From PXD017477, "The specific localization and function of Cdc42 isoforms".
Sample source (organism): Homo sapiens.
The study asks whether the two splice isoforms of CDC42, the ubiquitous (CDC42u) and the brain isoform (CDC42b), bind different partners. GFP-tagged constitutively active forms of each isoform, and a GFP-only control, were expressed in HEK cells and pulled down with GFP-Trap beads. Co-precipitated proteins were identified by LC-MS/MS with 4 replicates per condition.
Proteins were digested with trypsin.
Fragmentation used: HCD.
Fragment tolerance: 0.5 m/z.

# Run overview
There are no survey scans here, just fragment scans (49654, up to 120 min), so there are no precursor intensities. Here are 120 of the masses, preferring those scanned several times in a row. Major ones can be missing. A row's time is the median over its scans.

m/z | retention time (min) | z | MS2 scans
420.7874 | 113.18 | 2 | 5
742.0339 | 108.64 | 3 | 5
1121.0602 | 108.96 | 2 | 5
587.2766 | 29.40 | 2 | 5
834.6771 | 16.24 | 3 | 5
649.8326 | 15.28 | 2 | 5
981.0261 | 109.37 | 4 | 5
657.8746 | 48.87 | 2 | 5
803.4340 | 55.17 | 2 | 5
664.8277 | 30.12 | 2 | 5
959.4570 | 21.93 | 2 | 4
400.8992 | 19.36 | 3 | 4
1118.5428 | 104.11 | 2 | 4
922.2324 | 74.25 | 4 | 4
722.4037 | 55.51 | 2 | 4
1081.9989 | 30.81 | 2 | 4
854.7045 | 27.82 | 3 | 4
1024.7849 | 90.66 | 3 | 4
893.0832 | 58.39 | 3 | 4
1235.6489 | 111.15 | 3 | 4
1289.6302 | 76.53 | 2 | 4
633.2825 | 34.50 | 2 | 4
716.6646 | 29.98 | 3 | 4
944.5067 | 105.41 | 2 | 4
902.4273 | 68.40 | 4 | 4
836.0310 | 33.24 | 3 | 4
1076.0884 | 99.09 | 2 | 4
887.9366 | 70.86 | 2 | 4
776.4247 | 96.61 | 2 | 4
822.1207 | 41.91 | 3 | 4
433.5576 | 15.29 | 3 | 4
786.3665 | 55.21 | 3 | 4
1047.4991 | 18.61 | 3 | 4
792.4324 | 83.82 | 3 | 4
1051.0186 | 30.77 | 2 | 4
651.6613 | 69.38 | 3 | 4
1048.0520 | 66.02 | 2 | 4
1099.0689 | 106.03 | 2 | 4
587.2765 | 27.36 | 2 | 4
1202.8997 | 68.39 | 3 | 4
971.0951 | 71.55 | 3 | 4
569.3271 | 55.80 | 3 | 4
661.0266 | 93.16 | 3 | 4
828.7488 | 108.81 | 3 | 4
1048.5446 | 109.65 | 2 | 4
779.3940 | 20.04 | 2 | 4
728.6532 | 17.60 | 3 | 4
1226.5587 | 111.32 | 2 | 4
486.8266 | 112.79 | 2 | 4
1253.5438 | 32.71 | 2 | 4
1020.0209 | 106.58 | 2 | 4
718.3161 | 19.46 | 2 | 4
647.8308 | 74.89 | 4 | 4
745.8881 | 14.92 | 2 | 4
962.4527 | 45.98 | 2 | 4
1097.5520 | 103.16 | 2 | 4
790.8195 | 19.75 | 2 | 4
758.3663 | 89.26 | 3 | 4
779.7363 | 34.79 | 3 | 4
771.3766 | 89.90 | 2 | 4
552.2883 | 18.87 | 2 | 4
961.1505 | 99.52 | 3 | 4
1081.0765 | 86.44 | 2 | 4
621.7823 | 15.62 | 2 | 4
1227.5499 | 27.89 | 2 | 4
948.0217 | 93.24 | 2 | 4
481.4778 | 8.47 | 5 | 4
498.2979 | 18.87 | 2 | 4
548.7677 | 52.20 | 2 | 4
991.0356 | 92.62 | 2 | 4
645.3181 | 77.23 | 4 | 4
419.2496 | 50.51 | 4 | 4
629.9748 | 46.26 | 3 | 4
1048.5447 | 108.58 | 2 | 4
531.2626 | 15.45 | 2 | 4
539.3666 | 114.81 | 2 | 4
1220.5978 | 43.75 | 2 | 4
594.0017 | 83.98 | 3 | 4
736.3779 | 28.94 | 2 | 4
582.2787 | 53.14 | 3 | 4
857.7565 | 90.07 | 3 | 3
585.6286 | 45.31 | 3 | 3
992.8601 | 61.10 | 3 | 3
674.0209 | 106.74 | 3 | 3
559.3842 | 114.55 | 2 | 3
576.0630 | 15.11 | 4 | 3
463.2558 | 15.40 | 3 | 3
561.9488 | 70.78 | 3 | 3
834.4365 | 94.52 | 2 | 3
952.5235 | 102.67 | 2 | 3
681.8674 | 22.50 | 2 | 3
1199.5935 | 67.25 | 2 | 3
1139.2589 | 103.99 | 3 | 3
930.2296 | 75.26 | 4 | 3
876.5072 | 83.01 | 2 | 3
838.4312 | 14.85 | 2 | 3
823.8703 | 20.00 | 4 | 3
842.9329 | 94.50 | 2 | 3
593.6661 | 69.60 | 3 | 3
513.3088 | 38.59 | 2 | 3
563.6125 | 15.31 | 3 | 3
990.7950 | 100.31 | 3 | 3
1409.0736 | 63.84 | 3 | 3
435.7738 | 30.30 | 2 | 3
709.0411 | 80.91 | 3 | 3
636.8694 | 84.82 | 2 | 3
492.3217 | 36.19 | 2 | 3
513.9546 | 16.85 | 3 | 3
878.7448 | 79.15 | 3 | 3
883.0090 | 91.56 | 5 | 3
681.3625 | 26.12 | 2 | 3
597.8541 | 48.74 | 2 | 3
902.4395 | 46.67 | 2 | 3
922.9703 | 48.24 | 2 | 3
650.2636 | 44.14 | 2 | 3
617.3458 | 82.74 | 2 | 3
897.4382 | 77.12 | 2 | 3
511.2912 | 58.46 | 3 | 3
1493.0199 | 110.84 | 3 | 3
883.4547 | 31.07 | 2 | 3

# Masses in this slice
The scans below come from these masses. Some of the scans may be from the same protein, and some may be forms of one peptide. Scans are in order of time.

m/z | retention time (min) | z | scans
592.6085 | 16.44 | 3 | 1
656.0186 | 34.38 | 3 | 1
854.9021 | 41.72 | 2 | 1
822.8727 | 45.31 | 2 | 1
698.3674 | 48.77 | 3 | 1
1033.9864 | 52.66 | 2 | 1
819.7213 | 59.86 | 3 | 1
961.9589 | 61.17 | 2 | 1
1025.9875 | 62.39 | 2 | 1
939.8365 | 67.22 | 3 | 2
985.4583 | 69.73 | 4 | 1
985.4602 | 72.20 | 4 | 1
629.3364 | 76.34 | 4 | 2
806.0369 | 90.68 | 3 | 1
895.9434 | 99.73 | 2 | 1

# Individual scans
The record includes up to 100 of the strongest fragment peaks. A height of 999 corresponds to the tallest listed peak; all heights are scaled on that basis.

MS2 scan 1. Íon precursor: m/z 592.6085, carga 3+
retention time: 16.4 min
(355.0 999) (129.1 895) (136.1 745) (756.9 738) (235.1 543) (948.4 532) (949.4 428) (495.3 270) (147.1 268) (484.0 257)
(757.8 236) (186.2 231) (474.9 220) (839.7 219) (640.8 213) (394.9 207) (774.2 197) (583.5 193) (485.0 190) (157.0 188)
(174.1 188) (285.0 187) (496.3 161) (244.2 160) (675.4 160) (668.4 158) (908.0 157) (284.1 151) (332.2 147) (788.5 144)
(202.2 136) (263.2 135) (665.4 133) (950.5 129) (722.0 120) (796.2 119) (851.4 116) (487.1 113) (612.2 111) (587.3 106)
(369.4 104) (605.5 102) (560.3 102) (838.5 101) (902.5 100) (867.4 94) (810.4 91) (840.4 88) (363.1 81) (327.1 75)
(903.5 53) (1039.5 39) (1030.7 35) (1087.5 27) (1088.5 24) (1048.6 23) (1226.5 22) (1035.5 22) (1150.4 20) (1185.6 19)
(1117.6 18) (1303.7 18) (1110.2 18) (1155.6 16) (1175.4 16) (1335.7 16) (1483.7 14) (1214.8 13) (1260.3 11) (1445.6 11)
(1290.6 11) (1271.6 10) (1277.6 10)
Candidate: YVCEGPSHGGLPGASSEK via the M+1 peak
Confidence: fairly high, 90%
Assignments: 129.1: y1-H2O; 136.1: imm Y; 756.9: y16²⁺; 235.1: a2; 495.3: b4; 147.1: y1; 640.8: y14²⁺; 394.9: y8²⁺; 675.4: y7; 788.5: y8; 263.2: b2; 612.2: y13²⁺; 560.3: y6-H2O; 902.5: y10; 363.1: y3; 903.5: y10 M+1; 1039.5: y11

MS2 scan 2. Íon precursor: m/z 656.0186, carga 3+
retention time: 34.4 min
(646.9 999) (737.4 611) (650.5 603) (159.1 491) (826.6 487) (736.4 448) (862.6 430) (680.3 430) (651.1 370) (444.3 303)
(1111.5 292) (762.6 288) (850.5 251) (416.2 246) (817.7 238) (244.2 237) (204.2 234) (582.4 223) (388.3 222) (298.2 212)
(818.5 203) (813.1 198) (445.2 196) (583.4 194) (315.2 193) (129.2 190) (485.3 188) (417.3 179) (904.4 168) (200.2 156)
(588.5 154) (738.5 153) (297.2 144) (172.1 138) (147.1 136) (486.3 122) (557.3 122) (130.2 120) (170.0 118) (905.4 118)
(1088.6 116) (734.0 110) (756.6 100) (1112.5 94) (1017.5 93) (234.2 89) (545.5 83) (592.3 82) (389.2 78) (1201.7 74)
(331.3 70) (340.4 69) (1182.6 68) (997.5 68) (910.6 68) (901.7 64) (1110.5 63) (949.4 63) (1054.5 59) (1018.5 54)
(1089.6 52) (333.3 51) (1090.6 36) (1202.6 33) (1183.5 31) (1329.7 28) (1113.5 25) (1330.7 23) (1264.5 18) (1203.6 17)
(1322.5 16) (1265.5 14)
Candidate: WQQGHQLAIVNRFPGSK
Confidence: high, 99%
Assignments: 737.4: a6; 650.5: precursor-H2O³⁺; 159.1: imm W; 826.6: y15²⁺; 444.3: y12³⁺; 762.6: y14²⁺; 850.5: a7; 817.7: y15-H2O²⁺; 388.3: y4; 298.2: b2-NH3; 315.2: b2; 129.2: y1-H2O; 904.4: y8; 297.2: b2-H2O; 147.1: y1; 905.4: y8 M+1; 1088.6: y10; 734.0: y13²⁺; 1017.5: y9; 234.2: y2; 592.3: y11-H2O²⁺; 389.2: y4 M+1; 1201.7: y11; 910.6: b16²⁺; 949.4: b8; 1018.5: y9 M+1; 1089.6: y10 M+1; 1202.6: y11 M+1; 1329.7: y12; 1330.7: y12 M+1

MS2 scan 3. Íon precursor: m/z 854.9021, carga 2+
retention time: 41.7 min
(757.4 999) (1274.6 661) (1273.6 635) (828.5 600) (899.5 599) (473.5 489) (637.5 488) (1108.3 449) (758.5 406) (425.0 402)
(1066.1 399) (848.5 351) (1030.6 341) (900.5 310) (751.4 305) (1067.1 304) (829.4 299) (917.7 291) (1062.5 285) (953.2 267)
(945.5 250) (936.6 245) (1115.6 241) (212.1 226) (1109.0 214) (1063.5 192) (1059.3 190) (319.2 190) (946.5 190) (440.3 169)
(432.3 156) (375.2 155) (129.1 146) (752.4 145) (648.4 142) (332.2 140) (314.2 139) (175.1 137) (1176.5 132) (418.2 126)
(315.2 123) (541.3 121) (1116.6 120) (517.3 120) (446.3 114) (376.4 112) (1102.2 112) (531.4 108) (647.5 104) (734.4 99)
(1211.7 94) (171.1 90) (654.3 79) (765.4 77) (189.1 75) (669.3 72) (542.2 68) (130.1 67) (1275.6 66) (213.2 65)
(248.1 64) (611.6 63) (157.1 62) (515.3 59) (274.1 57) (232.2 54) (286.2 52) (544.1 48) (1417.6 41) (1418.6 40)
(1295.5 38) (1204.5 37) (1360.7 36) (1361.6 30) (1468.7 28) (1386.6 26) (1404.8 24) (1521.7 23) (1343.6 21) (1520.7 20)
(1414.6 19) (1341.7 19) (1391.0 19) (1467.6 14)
Candidate: TSCGSPNYAAPEVISGR
Confidence: fairly high, 90%
Assignments: 757.4: y7; 1273.6: y12; 828.5: y8; 899.5: y9; 637.5: y12²⁺; 758.5: y7 M+1; 900.5: y9 M+1; 829.4: y8 M+1; 1062.5: y10; 1063.5: y10 M+1; 319.2: y3; 432.3: y4; 175.1: y1; 1176.5: y11; 418.2: b5-H2O; 531.4: y5; 171.1: b2-H2O; 189.1: b2; 157.1: y1-H2O; 274.1: b3-H2O; 232.2: y2; 1417.6: y14; 1418.6: y14 M+1; 1360.7: y13; 1361.6: y13 M+1; 1521.7: y15 M+1; 1343.6: y13-NH3; 1520.7: y15

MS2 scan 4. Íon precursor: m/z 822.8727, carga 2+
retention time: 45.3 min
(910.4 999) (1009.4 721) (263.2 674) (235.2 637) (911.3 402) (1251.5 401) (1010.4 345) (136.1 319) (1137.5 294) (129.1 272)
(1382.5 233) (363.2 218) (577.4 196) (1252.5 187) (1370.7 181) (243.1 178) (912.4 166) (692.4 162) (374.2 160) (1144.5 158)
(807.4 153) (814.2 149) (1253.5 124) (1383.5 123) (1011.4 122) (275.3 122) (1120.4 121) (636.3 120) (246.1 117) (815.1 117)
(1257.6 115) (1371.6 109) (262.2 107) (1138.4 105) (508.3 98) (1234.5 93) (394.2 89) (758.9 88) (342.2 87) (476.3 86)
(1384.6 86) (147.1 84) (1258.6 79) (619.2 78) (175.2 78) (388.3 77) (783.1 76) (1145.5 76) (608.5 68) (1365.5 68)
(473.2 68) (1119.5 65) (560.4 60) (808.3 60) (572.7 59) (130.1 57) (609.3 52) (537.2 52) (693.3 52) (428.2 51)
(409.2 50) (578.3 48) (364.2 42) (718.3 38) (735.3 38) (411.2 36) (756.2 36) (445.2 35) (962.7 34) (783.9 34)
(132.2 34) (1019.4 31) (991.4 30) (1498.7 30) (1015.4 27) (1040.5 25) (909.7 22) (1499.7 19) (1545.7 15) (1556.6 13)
Candidate: VYMNQVCDDTITSR
Confidence: fairly high, 90%
Assignments: 910.4: y8; 1009.4: y9; 263.2: b2; 235.2: a2; 911.3: y8 M+1; 1251.5: y11; 1010.4: y9 M+1; 136.1: imm Y; 1137.5: y10; 1382.5: y12; 363.2: y3; 577.4: y5; 1252.5: y11 M+1; 692.4: y6; 807.4: y7; 1120.4: y10-NH3; 636.3: b5; 246.1: b2-NH3; 262.2: y2; 1138.4: y10 M+1; 508.3: b4; 1234.5: y11-NH3; 394.2: b3; 476.3: y4; 619.2: b5-NH3; 175.2: y1; 1119.5: y10-H2O; 808.3: y7 M+1; 693.3: y6 M+1; 578.3: y5 M+1; 364.2: y3 M+1; 718.3: b6-NH3; 735.3: b6; 991.4: y9-H2O; 1545.7: y13

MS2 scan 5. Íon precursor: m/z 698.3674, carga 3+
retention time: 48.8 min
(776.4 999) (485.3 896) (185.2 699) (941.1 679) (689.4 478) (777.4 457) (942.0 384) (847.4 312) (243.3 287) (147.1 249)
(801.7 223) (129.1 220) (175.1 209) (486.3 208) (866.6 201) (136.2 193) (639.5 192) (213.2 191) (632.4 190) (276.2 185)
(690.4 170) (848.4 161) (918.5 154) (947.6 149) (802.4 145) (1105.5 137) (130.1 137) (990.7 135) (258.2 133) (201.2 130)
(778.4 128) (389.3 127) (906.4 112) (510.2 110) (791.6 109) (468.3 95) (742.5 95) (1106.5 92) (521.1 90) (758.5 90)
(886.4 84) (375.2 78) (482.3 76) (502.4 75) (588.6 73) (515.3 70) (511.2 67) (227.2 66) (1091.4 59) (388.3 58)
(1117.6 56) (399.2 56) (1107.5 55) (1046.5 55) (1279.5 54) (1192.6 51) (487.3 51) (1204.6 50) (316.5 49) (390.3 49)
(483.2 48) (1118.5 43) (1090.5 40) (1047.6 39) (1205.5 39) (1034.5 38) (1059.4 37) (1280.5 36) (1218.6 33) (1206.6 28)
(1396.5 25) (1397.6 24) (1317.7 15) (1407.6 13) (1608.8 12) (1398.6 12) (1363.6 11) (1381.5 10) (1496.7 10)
Candidate: KEEVYKQLMSELETLPR
Confidence: very low, 30%
Assignments: 175.1: y1; 136.2: imm Y; 632.4: b5-NH3; 918.5: y15²⁺; 258.2: b2; 389.3: b6²⁺; 510.2: b8²⁺; 468.3: b4-H2O or y4-H2O; 1218.6: b10-H2O

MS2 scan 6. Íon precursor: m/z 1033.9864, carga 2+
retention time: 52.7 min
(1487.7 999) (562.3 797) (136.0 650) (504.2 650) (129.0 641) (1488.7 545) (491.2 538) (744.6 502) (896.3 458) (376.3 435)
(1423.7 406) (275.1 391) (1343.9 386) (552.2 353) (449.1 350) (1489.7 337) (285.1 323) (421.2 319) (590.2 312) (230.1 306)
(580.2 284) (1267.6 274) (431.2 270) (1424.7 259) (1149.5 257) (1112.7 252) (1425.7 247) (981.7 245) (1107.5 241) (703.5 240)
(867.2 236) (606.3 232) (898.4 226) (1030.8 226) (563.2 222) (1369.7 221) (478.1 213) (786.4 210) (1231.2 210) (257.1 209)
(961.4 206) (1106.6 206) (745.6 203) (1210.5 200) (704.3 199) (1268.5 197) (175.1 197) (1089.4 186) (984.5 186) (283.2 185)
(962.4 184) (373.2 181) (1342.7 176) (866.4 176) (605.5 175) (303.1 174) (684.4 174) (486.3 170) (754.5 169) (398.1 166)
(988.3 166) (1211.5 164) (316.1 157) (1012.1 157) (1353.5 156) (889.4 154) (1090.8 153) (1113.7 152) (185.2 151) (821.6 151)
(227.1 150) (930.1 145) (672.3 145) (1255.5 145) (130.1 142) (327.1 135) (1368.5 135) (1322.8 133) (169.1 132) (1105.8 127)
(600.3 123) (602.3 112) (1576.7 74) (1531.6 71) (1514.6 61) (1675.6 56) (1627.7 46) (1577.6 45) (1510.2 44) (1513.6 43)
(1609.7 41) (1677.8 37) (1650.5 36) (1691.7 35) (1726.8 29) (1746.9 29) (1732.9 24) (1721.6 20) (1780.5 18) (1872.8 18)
Candidate: GGYGGGMPANVQM(ox)QLVDTKAG
Confidence: high, 99%
Assignments: 1487.7: y14; 562.3: b7-H2O; 136.0: imm Y; 129.0: y2-H2O; 1488.7: y14 M+1; 491.2: y5; 744.6: y14²⁺; 376.3: y4; 275.1: y3; 552.2: a7; 449.1: b6; 421.2: a6; 590.2: y6; 580.2: b7; 431.2: b6-H2O; 703.5: y7; 867.2: y17²⁺; 563.2: b7-H2O M+1; 257.1: y3-H2O; 961.4: b11; 1106.6: y10; 1089.4: b12; 1576.7: b16; 1577.6: b16 M+1; 1691.7: b17; 1732.9: y17

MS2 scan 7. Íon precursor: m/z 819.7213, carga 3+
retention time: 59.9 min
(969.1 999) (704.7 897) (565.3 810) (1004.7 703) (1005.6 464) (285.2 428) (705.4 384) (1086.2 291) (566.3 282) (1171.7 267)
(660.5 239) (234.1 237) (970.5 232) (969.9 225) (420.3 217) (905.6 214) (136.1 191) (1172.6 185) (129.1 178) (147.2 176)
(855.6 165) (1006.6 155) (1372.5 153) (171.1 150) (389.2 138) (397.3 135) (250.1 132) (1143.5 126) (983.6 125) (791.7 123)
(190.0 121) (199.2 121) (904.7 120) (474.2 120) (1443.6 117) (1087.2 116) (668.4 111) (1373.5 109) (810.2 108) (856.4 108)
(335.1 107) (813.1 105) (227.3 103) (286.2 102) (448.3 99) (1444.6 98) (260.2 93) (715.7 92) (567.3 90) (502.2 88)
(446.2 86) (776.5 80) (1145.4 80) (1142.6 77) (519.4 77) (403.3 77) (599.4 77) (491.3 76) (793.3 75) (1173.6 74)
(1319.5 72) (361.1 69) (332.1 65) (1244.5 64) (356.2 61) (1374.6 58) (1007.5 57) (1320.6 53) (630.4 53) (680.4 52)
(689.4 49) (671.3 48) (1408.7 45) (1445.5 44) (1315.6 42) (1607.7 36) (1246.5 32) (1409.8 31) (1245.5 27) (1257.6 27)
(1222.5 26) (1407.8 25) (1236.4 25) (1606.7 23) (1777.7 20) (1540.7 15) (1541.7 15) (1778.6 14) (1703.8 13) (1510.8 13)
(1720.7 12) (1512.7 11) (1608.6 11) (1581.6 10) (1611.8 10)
Candidate: LGNYAGAVQDCERAICIDPAYSK
Confidence: fairly high, 90%
Assignments: 565.3: y5; 285.2: b3; 566.3: y5 M+1; 234.1: y2; 420.3: a4; 136.1: imm Y; 129.1: y1-H2O; 147.2: y1; 171.1: b2; 397.3: y3; 199.2: y3²⁺; 448.3: b4; 260.2: b5²⁺; 502.2: b5-NH3; 776.5: y7-NH3; 519.4: b5; 491.3: a5; 793.3: y7; 630.4: b7-NH3; 680.4: y6; 689.4: b13²⁺

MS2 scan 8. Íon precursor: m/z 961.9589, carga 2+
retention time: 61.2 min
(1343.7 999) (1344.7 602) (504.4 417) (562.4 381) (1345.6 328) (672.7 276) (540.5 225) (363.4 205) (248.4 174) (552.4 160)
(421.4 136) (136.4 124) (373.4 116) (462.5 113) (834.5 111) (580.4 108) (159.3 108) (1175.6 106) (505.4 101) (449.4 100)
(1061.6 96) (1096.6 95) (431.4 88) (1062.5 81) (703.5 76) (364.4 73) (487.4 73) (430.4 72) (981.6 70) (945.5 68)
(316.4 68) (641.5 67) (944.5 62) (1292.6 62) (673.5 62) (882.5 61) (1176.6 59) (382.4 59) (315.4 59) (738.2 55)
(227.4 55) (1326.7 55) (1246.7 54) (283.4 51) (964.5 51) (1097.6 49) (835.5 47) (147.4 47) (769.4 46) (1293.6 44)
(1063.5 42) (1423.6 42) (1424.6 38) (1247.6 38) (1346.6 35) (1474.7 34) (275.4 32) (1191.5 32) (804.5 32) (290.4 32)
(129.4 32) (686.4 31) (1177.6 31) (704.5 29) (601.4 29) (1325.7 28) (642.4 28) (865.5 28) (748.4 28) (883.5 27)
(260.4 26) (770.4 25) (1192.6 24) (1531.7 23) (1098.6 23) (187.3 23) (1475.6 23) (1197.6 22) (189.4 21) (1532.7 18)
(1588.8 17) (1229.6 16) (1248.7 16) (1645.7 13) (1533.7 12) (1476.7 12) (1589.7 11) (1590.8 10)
Relative to scan 6, the neutral mass is about 144.05 Da lighter. Shared peaks include that scan's b6 and b7. Shifted by that mass, divided by the ion's charge: that scan's y14 to 1343.7 (y12 here), y14²⁺ to 672.7 (y12²⁺ here).
Candidate: GGYGGGMPANVQMQLVDTK
Confidence: high, 99%
Assignments: 1343.7: y12; 1344.7: y12 M+1; 562.4: b7-H2O; 672.7: y12²⁺; 363.4: y3; 248.4: y2; 552.4: a7; 421.4: a6; 136.4: imm Y; 462.5: y4; 834.5: y7; 580.4: b7; 1175.6: y10; 449.4: b6; 1061.6: y9; 431.4: b6-H2O; 1062.5: y9 M+1; 703.5: y6; 945.5: y8-NH3; 1176.6: y10 M+1; 738.2: y13²⁺; 1246.7: y11; 835.5: y7 M+1; 147.4: y1; 1247.6: y11 M+1; 129.4: y1-H2O; 686.4: y6-NH3; 704.5: y6 M+1; 1325.7: y12-H2O; 748.4: b9; 260.4: b3-H2O

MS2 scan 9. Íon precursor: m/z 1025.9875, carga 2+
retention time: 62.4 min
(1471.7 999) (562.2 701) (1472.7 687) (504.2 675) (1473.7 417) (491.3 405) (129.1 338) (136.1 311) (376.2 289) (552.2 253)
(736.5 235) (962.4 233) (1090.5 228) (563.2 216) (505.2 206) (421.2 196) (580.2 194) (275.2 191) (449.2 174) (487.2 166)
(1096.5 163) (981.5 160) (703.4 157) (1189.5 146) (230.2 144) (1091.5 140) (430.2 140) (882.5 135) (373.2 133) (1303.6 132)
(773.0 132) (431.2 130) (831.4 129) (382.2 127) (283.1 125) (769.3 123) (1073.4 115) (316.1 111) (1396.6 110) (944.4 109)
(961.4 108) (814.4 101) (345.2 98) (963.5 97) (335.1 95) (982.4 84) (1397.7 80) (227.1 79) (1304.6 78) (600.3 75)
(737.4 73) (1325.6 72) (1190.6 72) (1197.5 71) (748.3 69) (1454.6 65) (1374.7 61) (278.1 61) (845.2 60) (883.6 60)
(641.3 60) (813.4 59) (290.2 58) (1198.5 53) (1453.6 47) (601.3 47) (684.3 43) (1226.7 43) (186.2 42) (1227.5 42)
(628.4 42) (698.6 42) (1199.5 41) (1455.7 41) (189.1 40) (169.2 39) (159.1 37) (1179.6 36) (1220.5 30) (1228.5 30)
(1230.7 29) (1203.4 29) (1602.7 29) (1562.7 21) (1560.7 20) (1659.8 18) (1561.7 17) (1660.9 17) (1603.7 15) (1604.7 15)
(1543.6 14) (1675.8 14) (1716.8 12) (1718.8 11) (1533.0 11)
Compared with scan 6, this peptide measures about 16.00 Da lighter. Shared peaks include scan 6's b6, b7, b11, y3, y4, y5 and y7. Shifted by that mass, divided by the ion's charge: that scan's b16 to 1560.7, b17 to 1675.8, y10 to 1090.5, y14 to 1471.7, y14²⁺ to 736.5.
Candidate: GGYGGGMPANVQMQLVDTKAG
Confidence: high, 99%
Assignments: 1471.7: y14; 562.2: b7-H2O; 1472.7: y14 M+1; 491.3: y5; 129.1: y2-H2O; 136.1: imm Y; 376.2: y4; 552.2: a7; 736.5: y14²⁺; 962.4: y9; 1090.5: y10; 563.2: b7-H2O M+1; 421.2: a6; 580.2: b7; 275.2: y3; 449.2: b6; 703.4: y7; 1189.5: y11; 1091.5: y10 M+1; 1303.6: y12; 831.4: y8; 1073.4: y10-NH3; 961.4: b11; 814.4: y8-NH3; 963.5: y9 M+1; 335.1: b4; 1304.6: y12 M+1; 1190.6: y11 M+1; 748.3: b9; 1454.6: y14-NH3; 1374.7: y13; 278.1: b3; 845.2: b10-NH3; 813.4: y8-H2O; 1453.6: y14-H2O; 1455.7: y14-NH3 M+1; 1220.5: b13; 1203.4: b13-NH3; 1602.7: y15; 1560.7: b16; 1659.8: y16; 1561.7: b16 M+1; 1660.9: y16 M+1; 1603.7: y15 M+1; 1543.6: b16-NH3; 1675.8: b17; 1716.8: y17

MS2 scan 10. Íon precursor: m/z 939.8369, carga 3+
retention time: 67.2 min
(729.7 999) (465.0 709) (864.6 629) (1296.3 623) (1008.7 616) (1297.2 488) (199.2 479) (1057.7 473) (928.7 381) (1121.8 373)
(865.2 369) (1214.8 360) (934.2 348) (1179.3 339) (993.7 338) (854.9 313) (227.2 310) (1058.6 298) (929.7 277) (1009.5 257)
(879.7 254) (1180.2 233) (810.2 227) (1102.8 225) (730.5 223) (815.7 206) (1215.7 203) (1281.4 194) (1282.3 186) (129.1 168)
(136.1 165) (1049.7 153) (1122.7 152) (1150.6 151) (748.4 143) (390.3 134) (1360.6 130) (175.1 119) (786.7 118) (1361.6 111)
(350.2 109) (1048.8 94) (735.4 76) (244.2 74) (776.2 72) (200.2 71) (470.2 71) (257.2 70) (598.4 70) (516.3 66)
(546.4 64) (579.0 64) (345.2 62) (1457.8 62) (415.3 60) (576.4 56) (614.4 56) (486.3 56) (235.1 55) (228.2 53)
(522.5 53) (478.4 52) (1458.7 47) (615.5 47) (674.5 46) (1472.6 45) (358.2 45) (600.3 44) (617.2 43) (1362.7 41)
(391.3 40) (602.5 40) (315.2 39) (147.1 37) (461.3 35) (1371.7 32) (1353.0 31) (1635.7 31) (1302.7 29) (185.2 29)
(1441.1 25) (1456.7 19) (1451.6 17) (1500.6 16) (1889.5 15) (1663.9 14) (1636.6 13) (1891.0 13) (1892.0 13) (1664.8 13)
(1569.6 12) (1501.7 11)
Candidate: LIYADKQEVQGDGPFLDGINVTIRR
Confidence: high, 99%
Assignments: 729.7: y13²⁺; 465.0: y8²⁺; 864.6: y23³⁺; 1296.3: y23²⁺; 199.2: a2; 1057.7: y19²⁺; 928.7: y8; 1121.8: y20²⁺; 1214.8: y22²⁺; 934.2: precursor-H2O³⁺; 1179.3: y21²⁺; 993.7: y18²⁺; 227.2: b2; 929.7: y8 M+1; 879.7: y16²⁺; 810.2: y22³⁺; 815.7: y15²⁺; 136.1: imm Y; 748.4: y20³⁺; 390.3: b3; 1360.6: b12; 175.1: y1; 786.7: y21³⁺ or y14²⁺; 1361.6: b12 M+1; 1048.8: y19-H2O²⁺; 579.0: y10²⁺; 1457.8: y13; 576.4: b5; 522.5: y9²⁺; 1458.7: y13 M+1; 391.3: b3 M+1; 461.3: b4; 1353.0: y24²⁺

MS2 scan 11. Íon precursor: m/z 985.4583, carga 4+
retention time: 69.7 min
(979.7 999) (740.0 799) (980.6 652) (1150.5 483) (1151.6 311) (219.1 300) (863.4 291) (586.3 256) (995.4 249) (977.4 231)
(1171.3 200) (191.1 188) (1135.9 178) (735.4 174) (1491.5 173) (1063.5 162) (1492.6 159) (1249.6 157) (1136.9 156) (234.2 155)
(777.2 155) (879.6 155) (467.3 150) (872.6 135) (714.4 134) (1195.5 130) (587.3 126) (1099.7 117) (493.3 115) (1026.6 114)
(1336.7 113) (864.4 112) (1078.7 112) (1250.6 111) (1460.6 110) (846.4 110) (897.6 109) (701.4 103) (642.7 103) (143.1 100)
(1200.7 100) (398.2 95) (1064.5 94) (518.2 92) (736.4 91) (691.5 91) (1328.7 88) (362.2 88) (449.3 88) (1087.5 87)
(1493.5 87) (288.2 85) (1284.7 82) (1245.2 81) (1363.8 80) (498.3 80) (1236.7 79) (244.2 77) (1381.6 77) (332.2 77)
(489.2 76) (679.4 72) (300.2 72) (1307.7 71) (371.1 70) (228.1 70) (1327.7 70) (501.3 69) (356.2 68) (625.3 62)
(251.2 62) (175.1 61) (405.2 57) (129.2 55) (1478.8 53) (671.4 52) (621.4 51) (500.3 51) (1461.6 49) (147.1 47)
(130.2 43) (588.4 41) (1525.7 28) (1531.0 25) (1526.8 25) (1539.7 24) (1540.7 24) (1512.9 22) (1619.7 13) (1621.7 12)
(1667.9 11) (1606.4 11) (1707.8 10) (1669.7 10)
Candidate: SMIGEPTNFVHTAHVGSGDLFSGM(ox)NSVSSIQNQMQSK
Confidence: high, 98%
Assignments: 1150.5: y10; 1151.6: y10 M+1; 219.1: b2; 863.4: y7; 977.4: b9; 191.1: a2; 735.4: y6; 1063.5: y9; 1249.6: y11; 234.2: y2; 1195.5: b11-H2O; 1099.7: b21²⁺; 493.3: y4; 1336.7: y12 or b26-H2O²⁺; 864.4: y7 M+1; 1078.7: y20-H2O²⁺; 1250.6: y11 M+1; 897.6: b26³⁺; 1064.5: y9 M+1; 518.2: b5; 736.4: y6 M+1; 362.2: y3; 1087.5: y20²⁺; 1284.7: y36³⁺; 1245.2: b24²⁺; 1363.8: y26²⁺; 332.2: b3; 371.1: b4-H2O; 625.3: y11²⁺; 129.2: y1-H2O; 621.4: y5; 500.3: b5-H2O; 147.1: y1

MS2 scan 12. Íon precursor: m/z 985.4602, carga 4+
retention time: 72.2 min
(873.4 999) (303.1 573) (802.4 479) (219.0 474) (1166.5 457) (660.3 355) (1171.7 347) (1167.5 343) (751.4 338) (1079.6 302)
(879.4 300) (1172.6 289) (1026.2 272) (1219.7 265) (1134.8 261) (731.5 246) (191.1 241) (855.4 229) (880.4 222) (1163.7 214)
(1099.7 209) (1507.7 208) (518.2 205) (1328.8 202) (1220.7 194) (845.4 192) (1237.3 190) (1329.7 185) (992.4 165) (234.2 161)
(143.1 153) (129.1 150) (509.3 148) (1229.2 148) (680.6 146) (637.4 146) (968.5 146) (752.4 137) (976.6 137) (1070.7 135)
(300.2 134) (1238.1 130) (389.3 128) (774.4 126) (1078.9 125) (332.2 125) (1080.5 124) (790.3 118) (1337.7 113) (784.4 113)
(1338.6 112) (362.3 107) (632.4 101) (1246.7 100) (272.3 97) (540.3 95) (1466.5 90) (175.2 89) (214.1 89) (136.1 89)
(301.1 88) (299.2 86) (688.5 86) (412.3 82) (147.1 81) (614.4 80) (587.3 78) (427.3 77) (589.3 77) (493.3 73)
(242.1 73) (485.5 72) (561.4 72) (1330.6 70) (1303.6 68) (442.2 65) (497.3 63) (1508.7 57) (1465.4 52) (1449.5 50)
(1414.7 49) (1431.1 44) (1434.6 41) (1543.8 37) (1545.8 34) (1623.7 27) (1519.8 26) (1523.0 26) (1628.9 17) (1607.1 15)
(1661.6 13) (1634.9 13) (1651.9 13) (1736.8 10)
The same precursor as scan 11, but 2 min later. A modification may sit on another residue here, which would move the fragments between the two sites. The peaks in common include that scan's b2, b3, b5, b21²⁺, y1, y2 and y3.
Candidate: SMIGEPTNFVHTAHVGSGDLFSGMNSVSSIQNQM(ox)QSK
Confidence: high, 98%
Assignments: 802.4: b15-H2O²⁺ or a8; 219.0: b2; 1166.5: y10; 1171.7: b23²⁺; 1167.5: y10 M+1; 751.4: y6; 1079.6: y9; 879.4: y7; 1026.2: b20²⁺; 191.1: a2; 1099.7: b21²⁺; 518.2: b5; 1328.8: b26-H2O²⁺; 1237.3: b24²⁺; 992.4: y8; 234.2: y2; 129.1: y1-H2O; 509.3: y4; 637.4: y5; 752.4: y6 M+1; 389.3: b4; 332.2: b3; 1080.5: y9 M+1; 1337.7: b26²⁺; 362.3: y3; 540.3: y9²⁺; 147.1: y1; 587.3: a6; 1431.1: b28²⁺

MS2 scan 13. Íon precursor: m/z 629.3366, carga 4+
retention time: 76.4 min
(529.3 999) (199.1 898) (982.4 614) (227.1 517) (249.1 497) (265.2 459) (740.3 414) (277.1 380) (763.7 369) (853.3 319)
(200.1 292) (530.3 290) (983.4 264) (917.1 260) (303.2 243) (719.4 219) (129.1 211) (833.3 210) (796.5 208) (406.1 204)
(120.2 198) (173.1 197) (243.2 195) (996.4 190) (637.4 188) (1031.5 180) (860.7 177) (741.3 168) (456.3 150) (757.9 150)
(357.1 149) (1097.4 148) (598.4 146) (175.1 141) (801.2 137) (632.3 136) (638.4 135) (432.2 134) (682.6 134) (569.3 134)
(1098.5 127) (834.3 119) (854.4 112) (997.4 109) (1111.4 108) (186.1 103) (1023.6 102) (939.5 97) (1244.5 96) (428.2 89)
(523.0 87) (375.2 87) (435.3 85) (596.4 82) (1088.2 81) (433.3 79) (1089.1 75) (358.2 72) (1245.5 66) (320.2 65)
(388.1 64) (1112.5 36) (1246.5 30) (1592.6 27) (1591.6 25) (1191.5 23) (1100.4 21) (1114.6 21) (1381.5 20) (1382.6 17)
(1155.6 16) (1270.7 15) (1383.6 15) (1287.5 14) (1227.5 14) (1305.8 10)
Candidate: ILLENVLKPLHFTYNSCPEGAR
Confidence: fairly high, 90%
Assignments: 529.3: y5; 199.1: a2; 227.1: b2; 265.2: y5²⁺; 763.7: y20³⁺; 530.3: y5 M+1; 917.1: y16²⁺; 303.2: y3; 719.4: y7; 833.3: y8; 796.5: y14²⁺; 120.2: imm F; 996.4: y9; 860.7: y15²⁺; 1097.4: y10; 175.1: y1; 801.2: y21³⁺; 632.3: y6; 432.2: y4; 1098.5: y10 M+1; 834.3: y8 M+1; 997.4: y9 M+1; 1023.6: y18²⁺; 1244.5: y11; 1088.2: y19²⁺; 1245.5: y11 M+1; 1592.6: y14 M+1; 1591.6: y14

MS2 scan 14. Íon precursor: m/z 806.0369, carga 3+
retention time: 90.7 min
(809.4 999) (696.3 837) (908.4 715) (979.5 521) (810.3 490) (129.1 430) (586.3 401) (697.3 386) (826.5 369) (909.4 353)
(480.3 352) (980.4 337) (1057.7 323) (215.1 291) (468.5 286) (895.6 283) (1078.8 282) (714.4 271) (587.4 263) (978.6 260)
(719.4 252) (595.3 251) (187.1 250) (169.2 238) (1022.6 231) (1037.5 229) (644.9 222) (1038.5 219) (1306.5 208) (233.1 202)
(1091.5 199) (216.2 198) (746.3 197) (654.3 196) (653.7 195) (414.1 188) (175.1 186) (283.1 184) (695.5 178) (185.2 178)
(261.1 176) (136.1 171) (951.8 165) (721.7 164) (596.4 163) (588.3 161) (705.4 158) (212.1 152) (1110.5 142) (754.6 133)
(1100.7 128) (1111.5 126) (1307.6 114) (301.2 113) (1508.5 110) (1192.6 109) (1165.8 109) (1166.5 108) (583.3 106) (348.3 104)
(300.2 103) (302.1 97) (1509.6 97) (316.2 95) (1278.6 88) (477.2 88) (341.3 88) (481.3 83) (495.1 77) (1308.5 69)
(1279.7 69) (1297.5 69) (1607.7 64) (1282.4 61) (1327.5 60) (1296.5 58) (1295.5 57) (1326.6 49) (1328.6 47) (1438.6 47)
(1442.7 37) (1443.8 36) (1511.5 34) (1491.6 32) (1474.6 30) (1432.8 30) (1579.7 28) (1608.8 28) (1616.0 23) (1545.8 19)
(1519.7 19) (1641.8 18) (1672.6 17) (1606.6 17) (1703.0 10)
Candidate: MEDEMDRLATNMAVITDFSAR
Confidence: high, 99%
Assignments: 809.4: y7; 696.3: y6; 908.4: y8; 979.5: y9; 810.3: y7 M+1; 697.3: y6 M+1; 909.4: y8 M+1; 480.3: y4; 980.4: y9 M+1; 1078.8: y19²⁺; 719.4: b12²⁺ or y19³⁺; 595.3: y5; 644.9: b11-H2O²⁺; 1306.5: b11; 233.1: a2; 1091.5: b9; 653.7: b11²⁺; 175.1: y1; 261.1: b2; 1110.5: y10; 1111.5: y10 M+1; 1307.6: b11 M+1; 1508.5: b13; 1192.6: b10; 1509.6: b13 M+1; 316.2: y3-NH3; 477.2: a4; 481.3: y4 M+1; 1607.7: b14; 1579.7: a14; 1608.8: b14 M+1

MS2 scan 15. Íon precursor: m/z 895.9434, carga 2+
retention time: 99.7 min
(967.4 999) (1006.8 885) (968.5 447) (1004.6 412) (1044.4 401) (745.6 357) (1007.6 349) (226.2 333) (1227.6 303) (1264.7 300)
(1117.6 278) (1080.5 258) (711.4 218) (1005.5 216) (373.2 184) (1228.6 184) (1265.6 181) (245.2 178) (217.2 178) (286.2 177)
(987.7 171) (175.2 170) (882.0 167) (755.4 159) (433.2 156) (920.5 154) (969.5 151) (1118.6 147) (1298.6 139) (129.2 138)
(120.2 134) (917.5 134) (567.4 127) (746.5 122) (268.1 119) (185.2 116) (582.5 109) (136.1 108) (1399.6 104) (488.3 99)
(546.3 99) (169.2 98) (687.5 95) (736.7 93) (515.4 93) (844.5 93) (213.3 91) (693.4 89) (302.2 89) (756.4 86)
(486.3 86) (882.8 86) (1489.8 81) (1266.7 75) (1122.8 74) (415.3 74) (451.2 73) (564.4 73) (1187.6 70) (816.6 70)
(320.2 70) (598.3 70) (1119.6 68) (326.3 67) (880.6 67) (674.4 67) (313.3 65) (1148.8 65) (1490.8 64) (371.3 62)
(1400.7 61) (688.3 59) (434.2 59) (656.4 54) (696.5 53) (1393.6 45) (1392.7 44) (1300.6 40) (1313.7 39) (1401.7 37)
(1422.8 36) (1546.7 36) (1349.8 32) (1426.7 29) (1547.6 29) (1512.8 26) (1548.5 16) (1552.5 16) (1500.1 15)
Candidate: LMFTAFLPDSTGSFTR
Confidence: high, 99%
Assignments: 967.4: y9; 968.5: y9 M+1; 1227.6: y11; 1080.5: y10; 711.4: b6; 1228.6: y11 M+1; 245.2: b2; 217.2: a2; 175.2: y1; 755.4: y7; 1298.6: y12; 120.2: imm F; 567.4: y5; 1399.6: y13; 546.3: b5-H2O; 693.4: b6-H2O; 756.4: y7 M+1; 564.4: b5; 1400.7: y13 M+1; 1546.7: y14; 1547.6: y14 M+1

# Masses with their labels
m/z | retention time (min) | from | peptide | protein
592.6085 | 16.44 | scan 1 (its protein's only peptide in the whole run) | YVCEGPSHGGLPGASSEK via the M+1 peak | NFKB1 (rests on one peptide)
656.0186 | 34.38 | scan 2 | WQQGHQLAIVNRFPGSK | PRORP
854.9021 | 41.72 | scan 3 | TSCGSPNYAAPEVISGR | PRKAA2 (or a close relative)
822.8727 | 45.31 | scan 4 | VYMNQVCDDTITSR | ARMCX3
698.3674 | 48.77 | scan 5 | KEEVYKQLMSELETLPR (only a guess) | CCDC22, if the peptide is right
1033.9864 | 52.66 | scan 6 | GGYGGGMPANVQM(ox)QLVDTKAG | CDC42SE2
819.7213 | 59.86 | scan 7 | LGNYAGAVQDCERAICIDPAYSK | SGTA
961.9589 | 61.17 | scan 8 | GGYGGGMPANVQMQLVDTK | CDC42SE2
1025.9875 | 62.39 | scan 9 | GGYGGGMPANVQMQLVDTKAG | CDC42SE2
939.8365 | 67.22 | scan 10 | LIYADKQEVQGDGPFLDGINVTIRR | UBE3C
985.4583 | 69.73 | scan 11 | SMIGEPTNFVHTAHVGSGDLFSGM(ox)NSVSSIQNQMQSK | CDC42SE2
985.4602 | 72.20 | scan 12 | SMIGEPTNFVHTAHVGSGDLFSGMNSVSSIQNQM(ox)QSK | CDC42SE2
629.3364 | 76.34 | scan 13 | ILLENVLKPLHFTYNSCPEGAR | UBE3C
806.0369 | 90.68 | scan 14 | MEDEMDRLATNMAVITDFSAR | VPS51
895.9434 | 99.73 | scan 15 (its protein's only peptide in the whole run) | LMFTAFLPDSTGSFTR | NFKB1 (rests on one peptide)

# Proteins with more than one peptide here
- Scans 1 and 15: 2 peptides of Nuclear factor NF-kappa-B p105 subunit (NFKB1, P19838). These scans cover residues 59-76 and 214-229 of its 968 residues.
- Scans 6, 8, 9, 11 and 12: 3 peptides of CDC42 small effector protein 2 (CDC42SE2, Q9NRR3). These scans cover residues 27-84 of its 84 residues.
- Scans 10 and 13: 2 peptides of Ubiquitin-protein ligase E3C (UBE3C, Q15386). These scans cover residues 236-257 and 705-729 of its 1083 residues.